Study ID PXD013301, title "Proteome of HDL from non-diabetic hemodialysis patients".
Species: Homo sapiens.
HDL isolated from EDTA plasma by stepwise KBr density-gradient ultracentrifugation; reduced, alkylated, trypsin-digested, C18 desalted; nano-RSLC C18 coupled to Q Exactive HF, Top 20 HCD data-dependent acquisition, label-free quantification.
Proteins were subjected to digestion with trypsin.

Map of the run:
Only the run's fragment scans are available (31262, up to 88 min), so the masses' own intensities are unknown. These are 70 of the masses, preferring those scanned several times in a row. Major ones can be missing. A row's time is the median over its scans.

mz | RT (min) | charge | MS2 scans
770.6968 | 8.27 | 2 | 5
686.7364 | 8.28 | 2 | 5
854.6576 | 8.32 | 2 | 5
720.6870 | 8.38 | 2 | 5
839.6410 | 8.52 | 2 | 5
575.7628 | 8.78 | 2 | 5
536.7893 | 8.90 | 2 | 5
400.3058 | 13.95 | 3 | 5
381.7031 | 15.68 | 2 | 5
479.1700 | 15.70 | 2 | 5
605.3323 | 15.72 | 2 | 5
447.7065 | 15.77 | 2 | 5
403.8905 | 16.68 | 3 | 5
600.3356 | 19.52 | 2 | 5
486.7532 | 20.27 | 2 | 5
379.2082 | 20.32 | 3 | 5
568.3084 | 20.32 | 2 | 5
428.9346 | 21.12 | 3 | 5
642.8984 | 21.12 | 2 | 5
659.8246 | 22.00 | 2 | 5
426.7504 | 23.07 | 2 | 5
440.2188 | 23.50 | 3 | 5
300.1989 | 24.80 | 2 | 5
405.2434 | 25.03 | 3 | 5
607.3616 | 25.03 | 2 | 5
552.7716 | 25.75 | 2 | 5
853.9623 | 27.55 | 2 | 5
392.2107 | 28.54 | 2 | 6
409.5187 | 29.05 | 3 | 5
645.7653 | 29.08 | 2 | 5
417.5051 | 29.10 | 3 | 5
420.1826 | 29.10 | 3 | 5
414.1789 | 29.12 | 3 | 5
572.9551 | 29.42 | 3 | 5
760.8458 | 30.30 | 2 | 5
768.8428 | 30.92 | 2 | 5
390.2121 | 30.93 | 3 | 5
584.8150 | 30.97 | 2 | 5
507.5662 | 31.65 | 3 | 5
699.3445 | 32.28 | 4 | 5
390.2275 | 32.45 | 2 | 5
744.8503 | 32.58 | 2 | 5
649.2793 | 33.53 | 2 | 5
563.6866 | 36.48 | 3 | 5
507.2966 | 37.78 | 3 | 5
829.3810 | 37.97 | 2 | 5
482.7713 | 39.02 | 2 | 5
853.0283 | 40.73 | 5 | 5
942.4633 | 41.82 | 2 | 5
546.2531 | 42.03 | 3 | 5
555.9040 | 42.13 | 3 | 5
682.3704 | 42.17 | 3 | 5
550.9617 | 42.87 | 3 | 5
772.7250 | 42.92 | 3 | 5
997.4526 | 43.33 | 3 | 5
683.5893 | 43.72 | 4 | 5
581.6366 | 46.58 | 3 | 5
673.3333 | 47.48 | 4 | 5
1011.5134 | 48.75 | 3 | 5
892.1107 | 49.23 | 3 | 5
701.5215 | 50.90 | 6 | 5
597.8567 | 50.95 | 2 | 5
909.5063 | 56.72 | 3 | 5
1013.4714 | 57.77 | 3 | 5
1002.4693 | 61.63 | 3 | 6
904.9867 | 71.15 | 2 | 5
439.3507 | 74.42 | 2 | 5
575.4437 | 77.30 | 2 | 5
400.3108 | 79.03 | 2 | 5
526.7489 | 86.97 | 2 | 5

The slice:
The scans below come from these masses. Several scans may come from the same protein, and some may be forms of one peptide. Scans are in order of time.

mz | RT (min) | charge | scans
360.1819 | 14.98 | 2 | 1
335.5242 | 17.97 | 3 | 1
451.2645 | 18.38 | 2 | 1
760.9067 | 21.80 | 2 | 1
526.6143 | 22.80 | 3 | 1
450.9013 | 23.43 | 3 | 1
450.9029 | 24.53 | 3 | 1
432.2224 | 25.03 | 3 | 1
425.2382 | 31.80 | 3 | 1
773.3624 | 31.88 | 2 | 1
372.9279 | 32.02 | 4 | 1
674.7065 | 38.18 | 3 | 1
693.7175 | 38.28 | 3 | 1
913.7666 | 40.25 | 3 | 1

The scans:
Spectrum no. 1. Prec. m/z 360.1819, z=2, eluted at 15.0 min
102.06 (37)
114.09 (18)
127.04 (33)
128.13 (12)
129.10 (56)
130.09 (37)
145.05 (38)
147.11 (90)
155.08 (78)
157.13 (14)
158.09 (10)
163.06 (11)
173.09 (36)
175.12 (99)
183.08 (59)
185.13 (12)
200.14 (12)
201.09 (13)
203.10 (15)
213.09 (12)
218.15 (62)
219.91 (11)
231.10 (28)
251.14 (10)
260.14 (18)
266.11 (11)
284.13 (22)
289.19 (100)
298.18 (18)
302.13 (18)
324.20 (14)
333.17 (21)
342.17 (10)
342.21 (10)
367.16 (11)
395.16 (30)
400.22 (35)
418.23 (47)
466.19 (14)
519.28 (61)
Proposed sequence: EATEAAK
Match probability: 99%
Identified fragments:
a1	102.06
y1-H2O	129.10
y1-NH3	130.09
y1	147.11
a2	173.09
b2-H2O	183.08
y2-H2O	200.14
b2	201.09
internal TE-CO	203.10
internal TE-H2O	213.09
y2	218.15
internal TE	231.10
y5-H2O(2+)	251.14
y5(2+)	260.14
b3-H2O	284.13
y3	289.19
b3	302.13
y4-H2O	400.22
y4	418.23
y5	519.28

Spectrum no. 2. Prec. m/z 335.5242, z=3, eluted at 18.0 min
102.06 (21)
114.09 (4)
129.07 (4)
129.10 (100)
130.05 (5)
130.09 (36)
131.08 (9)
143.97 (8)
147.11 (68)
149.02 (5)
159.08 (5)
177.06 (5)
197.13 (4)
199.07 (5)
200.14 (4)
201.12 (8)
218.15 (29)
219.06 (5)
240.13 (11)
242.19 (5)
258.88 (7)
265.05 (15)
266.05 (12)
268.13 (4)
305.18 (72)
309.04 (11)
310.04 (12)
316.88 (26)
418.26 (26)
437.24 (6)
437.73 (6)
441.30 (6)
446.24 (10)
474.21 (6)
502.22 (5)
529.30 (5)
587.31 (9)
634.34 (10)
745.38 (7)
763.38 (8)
Proposed sequence: IKQ(+0.98)SELSAK
Match probability: 99%
Identified fragments:
imm(E)	102.06
y1-H2O	129.10
y1-NH3	130.09
internal SA-CO	131.08
y1	147.11
internal SA	159.08
y2-H2O	200.14
y2-NH3	201.12
y2	218.15
b2	242.19
y3	305.18
y4	418.26
y8-H2O(2+)	437.24
y8-NH3(2+)	437.73
y8(2+)	446.24
y5-H2O	529.30
b5	587.31
y6	634.34
y7-H2O	745.38
y7	763.38

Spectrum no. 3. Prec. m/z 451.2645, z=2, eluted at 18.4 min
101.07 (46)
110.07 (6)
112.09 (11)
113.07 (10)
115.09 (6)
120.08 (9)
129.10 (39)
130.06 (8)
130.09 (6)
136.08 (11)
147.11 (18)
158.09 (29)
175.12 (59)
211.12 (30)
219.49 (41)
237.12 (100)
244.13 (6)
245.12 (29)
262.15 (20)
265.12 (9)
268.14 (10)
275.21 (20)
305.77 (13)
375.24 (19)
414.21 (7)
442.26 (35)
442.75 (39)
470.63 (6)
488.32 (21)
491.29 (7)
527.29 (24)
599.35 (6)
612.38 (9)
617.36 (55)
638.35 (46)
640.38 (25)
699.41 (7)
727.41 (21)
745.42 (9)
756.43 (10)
Proposed sequence: (+57.02)-ARELISR
Match probability: 70%
Identified fragments:
a1	101.07
imm(R-NH3)	112.09
y1-NH3	158.09
y1	175.12
y2-NH3	245.12
y2	262.15
b2-NH3	268.14
y3	375.24
b3	414.21
parent-H2O(2+)	442.26
parent-NH3(2+)	442.75
y4	488.32
b4	527.29
y5-H2O	599.35
a5	612.38
y5	617.36
b5	640.38
a6	699.41
b6	727.41

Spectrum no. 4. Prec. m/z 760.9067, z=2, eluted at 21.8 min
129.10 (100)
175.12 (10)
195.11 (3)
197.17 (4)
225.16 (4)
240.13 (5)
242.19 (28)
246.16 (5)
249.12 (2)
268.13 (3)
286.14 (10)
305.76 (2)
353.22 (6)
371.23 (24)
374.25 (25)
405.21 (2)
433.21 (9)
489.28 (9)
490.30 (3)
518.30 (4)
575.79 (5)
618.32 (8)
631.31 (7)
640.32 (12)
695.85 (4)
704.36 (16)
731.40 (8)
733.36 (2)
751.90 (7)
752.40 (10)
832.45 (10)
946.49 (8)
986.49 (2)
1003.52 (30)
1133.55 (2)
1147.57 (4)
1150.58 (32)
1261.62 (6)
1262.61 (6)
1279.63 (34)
Proposed sequence: LKEFGNTLEDKAR
Match probability: 99%
Identified fragments:
y1	175.12
b2-NH3	225.16
b2	242.19
y2	246.16
b3-H2O	353.22
b3	371.23
y3	374.25
internal KEF	405.21
y4	489.28
b4	518.30
y10(2+)	575.79
y5	618.32
y11-H2O(2+)	631.31
y11(2+)	640.32
y12-NH3(2+)	695.85
y12(2+)	704.36
y6	731.40
parent-H2O(2+)	751.90
parent-NH3(2+)	752.40
y7	832.45
y8	946.49
y9-NH3	986.49
y9	1003.52
y10-NH3	1133.55
b10	1147.57
y10	1150.58
y11-H2O	1261.62
y11-NH3	1262.61
y11	1279.63

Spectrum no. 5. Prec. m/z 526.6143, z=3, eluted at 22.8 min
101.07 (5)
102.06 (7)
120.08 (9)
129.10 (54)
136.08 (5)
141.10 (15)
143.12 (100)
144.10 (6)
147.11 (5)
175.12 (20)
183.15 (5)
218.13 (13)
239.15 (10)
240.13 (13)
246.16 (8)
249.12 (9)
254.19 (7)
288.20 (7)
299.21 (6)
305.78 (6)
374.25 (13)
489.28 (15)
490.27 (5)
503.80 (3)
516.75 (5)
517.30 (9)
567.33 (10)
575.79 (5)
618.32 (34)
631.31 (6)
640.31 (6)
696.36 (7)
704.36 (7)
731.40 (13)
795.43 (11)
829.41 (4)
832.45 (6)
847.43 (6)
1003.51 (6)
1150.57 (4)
Relative to scan 4, this peptide measures about 57.02 Da heavier. Shared peaks include that scan's y5, y6, y7, y9, y10, y10(2+), y11(2+) and y12(2+). Moved by the same mass: that scan's b2 to 299.21.
Proposed sequence: (+57.02)-LKEFGNTLEDKAR
Match probability: 85%
Identified fragments:
imm(E)	102.06
imm(F)	120.08
b2-H2O(2+)	141.10
a1	143.12
y1	175.12
y2	246.16
b2	299.21
y3	374.25
y4	489.28
y10(2+)	575.79
y5	618.32
y11-H2O(2+)	631.31
y11(2+)	640.31
y12(2+)	704.36
y6	731.40
y7	832.45
b7	847.43
y9	1003.51
y10	1150.57

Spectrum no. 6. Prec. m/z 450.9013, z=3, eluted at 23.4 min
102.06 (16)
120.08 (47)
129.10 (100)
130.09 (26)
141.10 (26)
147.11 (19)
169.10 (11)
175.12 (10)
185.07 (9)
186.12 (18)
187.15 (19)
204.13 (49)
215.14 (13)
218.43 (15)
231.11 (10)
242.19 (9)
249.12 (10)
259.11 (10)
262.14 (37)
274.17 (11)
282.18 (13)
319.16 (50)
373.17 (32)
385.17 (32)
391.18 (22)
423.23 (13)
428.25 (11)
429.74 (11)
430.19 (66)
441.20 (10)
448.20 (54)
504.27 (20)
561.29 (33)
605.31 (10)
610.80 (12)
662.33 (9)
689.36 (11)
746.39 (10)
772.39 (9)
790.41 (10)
Proposed sequence: LKEFGNTLE(+57.02)DK
Match probability: 20%
Competing matches: (+57.02)-LKEFGNTLEDK, probability 20%; LKEFGNTLED(+57.02)K, probability 15%; LKE(+57.02)FGNTLEDK, probability 10%
Identified fragments for the first candidate:
imm(E)	102.06
imm(F)	120.08
y1-H2O	129.10
y1-NH3	130.09
y1	147.11
b2	242.19
y2	262.14
y3-H2O	430.19
y3	448.20
y4	561.29
y10-NH3(2+)	610.80
y5	662.33
b6	689.36
b7-H2O	772.39
b7	790.41

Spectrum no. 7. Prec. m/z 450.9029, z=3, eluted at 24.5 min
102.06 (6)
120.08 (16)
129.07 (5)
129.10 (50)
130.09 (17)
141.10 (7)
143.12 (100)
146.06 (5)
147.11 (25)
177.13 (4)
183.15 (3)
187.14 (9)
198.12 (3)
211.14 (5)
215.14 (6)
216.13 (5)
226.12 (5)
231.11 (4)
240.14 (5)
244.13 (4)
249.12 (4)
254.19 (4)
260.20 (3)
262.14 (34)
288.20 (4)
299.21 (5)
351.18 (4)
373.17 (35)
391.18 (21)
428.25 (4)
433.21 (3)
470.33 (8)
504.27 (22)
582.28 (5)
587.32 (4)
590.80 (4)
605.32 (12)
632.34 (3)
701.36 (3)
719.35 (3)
Against scan 5, this peptide measures about 227.13 Da lighter. Recurring here: scan 5's b2. Shifted by that mass: scan 5's y3 to 147.11 (y1 here), y4 to 262.14 (y2 here), y5 to 391.18 (y3 here), y6 to 504.27 (y4 here), y7 to 605.32 (y5 here).
Proposed sequence: (+57.02)-LKEFGNTLEDK
Match probability: 75%
Identified fragments:
imm(E)	102.06
imm(F)	120.08
y1-H2O	129.10
y1-NH3	130.09
b2-H2O(2+)	141.10
a1	143.12
y1	147.11
internal TL-CO	187.14
internal TL	215.14
y2-H2O	244.13
y2	262.14
b2	299.21
y6-H2O(2+)	351.18
y3-H2O	373.17
y3	391.18
b3	428.25
y4	504.27
y10-NH3(2+)	582.28
y10(2+)	590.80
y5	605.32
b5	632.34
y6	719.35

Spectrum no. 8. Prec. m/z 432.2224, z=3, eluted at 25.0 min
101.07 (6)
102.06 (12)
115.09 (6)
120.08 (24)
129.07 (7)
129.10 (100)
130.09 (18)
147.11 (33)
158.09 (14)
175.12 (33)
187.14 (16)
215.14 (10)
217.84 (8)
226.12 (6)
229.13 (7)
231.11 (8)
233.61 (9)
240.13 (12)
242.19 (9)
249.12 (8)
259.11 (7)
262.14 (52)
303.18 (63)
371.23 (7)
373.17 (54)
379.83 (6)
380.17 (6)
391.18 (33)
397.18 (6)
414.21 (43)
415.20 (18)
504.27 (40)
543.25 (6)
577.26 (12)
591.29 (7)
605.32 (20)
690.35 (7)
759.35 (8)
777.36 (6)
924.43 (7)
Relative to scan 4, this peptide measures about 226.15 Da lighter. Recurring here: scan 4's b2 and b3. Shifted by that mass, divided by the ion's charge: scan 4's y9 to 777.36 (y7 here), y10 to 924.43 (y8 here), y12(2+) to 591.29 (y10(2+) here).
Proposed sequence: LKEFGN(+0.98)TLEDK
Match probability: 98%
Identified fragments:
imm(E)	102.06
imm(F)	120.08
y1-H2O	129.10
y1-NH3	130.09
y1	147.11
internal TL-CO	187.14
internal TL	215.14
b2	242.19
y2	262.14
b3	371.23
y3-H2O	373.17
y3	391.18
y4	504.27
y10(2+)	591.29
y5	605.32
b6	690.35
y7-H2O	759.35
y7	777.36
y8	924.43

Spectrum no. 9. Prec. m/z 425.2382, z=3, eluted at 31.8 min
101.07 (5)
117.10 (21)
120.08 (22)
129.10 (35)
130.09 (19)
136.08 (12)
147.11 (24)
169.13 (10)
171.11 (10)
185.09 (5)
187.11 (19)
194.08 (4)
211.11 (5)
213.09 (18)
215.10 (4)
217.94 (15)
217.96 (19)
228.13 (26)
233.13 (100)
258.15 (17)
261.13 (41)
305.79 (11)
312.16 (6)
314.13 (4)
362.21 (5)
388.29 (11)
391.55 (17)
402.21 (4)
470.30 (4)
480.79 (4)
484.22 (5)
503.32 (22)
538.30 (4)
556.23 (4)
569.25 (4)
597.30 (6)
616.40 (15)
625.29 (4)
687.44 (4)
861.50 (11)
Proposed sequence: TPDVSSALDKLK
Match probability: 99%
Identified fragments:
y1-H2O	129.10
y1-NH3	130.09
y1	147.11
a2	171.11
internal PDV	312.16
b3	314.13
y3	388.29
y11(3+)	391.55
y9(2+)	480.79
y4	503.32
y10(2+)	538.30
b6-H2O	569.25
y5	616.40
y6	687.44
y8	861.50

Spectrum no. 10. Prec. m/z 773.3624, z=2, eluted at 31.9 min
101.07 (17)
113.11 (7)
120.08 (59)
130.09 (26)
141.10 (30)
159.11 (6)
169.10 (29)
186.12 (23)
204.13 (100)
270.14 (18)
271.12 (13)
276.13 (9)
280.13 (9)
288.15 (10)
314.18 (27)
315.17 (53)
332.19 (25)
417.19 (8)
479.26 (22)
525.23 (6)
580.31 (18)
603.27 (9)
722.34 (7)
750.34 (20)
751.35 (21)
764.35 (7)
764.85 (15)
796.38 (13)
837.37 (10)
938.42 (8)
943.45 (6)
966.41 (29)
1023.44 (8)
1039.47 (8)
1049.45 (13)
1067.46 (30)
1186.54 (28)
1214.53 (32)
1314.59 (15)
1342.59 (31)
Proposed sequence: no reliable match

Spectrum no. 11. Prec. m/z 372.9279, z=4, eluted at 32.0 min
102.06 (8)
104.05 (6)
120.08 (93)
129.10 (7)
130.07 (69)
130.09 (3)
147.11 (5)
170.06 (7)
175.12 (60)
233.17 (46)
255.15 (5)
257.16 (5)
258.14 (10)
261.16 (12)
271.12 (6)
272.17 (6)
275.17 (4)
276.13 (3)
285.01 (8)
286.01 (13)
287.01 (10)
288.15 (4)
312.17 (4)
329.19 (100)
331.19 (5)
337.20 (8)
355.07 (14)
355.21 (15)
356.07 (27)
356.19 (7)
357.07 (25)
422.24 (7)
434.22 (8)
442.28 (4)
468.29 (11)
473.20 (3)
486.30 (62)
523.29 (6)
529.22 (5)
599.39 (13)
Proposed sequence: MREWFSETFQK
Match probability: 99%
Identified fragments:
imm(E)	102.06
imm(M)	104.05
imm(F)	120.08
y1-H2O	129.10
y1-NH3	130.09
y1	147.11
y2-H2O	257.16
y2-NH3	258.14
b2-NH3	271.12
y2	275.17
b2	288.15
y3	422.24
y4	523.29

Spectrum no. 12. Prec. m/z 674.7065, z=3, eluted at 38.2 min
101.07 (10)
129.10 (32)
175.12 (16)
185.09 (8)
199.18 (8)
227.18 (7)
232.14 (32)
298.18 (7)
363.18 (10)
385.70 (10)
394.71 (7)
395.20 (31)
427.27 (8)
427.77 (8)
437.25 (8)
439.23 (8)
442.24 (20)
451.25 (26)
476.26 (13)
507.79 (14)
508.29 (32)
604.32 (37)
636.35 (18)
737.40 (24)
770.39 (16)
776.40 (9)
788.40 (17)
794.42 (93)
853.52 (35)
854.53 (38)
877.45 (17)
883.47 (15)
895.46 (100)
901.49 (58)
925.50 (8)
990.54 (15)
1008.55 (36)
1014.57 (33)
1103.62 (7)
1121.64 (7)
Proposed sequence: GPHALGAPSLLLTGTQLYGR
Match probability: 99%
Identified fragments:
imm(Q)	101.07
y1	175.12
internal PS	185.09
internal LL-CO	199.18
internal LL	227.18
y2	232.14
internal PSL	298.18
b4	363.18
b9-H2O(2+)	385.70
b9(2+)	394.71
y3	395.20
y8-H2O(2+)	439.23
b10-H2O(2+)	442.24
b10(2+)	451.25
b5	476.26
b11(2+)	507.79
y4	508.29
b7	604.32
y5	636.35
y6	737.40
b9-H2O	770.39
y7-H2O	776.40
b9	788.40
y7	794.42
y8-H2O	877.45
b10-H2O	883.47
y8	895.46
b10	901.49
y9-H2O	990.54
y9	1008.55
b11	1014.57
y10-H2O	1103.62
y10	1121.64

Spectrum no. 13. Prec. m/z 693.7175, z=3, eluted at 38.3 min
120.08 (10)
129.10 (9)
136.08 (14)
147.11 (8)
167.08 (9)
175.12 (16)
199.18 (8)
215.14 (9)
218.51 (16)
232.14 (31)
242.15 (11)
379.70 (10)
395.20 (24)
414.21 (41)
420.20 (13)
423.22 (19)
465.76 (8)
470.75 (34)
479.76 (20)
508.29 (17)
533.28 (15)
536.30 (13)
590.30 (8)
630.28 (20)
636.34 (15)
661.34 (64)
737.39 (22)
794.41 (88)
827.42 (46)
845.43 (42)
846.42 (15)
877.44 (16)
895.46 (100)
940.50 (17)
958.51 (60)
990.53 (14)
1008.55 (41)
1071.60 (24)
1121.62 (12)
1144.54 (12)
Proposed sequence: (+57.02)-GPHALGAPSLLLTGTQLYGR
Match probability: 45%
Competing matches: GPH(+57.02)ALGAPSLLLTGTQLYGR, probability 25%
Identified fragments for the first candidate:
imm(Y)	136.08
y1	175.12
internal LT	215.14
y2	232.14
internal QL	242.15
b8(2+)	379.70
y3	395.20
b9-H2O(2+)	414.21
b4	420.20
b9(2+)	423.22
b10-H2O(2+)	470.75
b10(2+)	479.76
y4	508.29
b5	533.28
b11(2+)	536.30
b6	590.30
y5	636.34
b7	661.34
y6	737.39
y7	794.41
b9-H2O	827.42
b9	845.43
y8-H2O	877.44
y8	895.46
b10-H2O	940.50
b10	958.51
y9-H2O	990.53
y9	1008.55
b11	1071.60
y10	1121.62

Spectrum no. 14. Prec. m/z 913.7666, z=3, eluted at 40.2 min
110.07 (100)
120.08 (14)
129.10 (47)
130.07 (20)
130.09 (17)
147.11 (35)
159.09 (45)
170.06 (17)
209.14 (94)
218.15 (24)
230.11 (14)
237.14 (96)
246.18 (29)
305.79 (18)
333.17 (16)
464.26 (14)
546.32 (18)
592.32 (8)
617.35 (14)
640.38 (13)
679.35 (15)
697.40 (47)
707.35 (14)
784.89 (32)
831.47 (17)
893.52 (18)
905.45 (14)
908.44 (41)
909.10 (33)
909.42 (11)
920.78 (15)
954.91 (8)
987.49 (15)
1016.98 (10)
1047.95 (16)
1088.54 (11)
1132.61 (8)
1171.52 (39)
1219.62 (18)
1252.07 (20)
Proposed sequence: HVNLQDYWDPDHSSDVWVNTLAK
Match probability: 99%
Identified fragments:
imm(H)	110.07
y1-H2O	129.10
y1-NH3	130.09
y1	147.11
imm(W)	159.09
a2	209.14
y2	218.15
b2	237.14
b3-H2O	333.17
b4	464.26
y5	546.32
b5	592.32
a6	679.35
b6	707.35
y14(2+)	784.89
y7	831.47
b16(2+)	954.91
y17(2+)	1016.98
b17(2+)	1047.95
y10	1132.61
b9	1171.52
y11	1219.62
y21(2+)	1252.07

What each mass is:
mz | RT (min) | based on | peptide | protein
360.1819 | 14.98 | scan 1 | EATEAAK | AHSG
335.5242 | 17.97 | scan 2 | IKQ(+0.98)SELSAK | APOC1
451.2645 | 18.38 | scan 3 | (+57.02)-ARELISR (uncertain) | APOC1, if the peptide is right
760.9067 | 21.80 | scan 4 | LKEFGNTLEDKAR | APOC1
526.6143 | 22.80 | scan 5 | (+57.02)-LKEFGNTLEDKAR | APOC1
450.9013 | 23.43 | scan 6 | LKEFGNTLE(+57.02)DK (only a guess) | APOC1, if the peptide is right
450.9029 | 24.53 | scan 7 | (+57.02)-LKEFGNTLEDK (uncertain) | APOC1, if the peptide is right
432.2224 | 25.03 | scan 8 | LKEFGN(+0.98)TLEDK | APOC1
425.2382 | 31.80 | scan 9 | TPDVSSALDKLK | APOC1
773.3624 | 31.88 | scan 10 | unknown | -
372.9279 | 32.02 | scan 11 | MREWFSETFQK | APOC1
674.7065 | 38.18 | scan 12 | GPHALGAPSLLLTGTQLYGR | ITGA2B
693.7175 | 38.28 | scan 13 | (+57.02)-GPHALGAPSLLLTGTQLYGR (only a guess) | ITGA2B, if the peptide is right
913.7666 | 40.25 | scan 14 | HVNLQDYWDPDHSSDVWVNTLAK | C3orf85

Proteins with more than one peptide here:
- Scans 2, 4, 5, 8, 9 and 11: 5 peptides of Apolipoprotein C-I (APOC1, P02654). These scans cover residues 27-49 and 55-74 of its 83 residues. Scans 3, 6 and 7 may belong here too.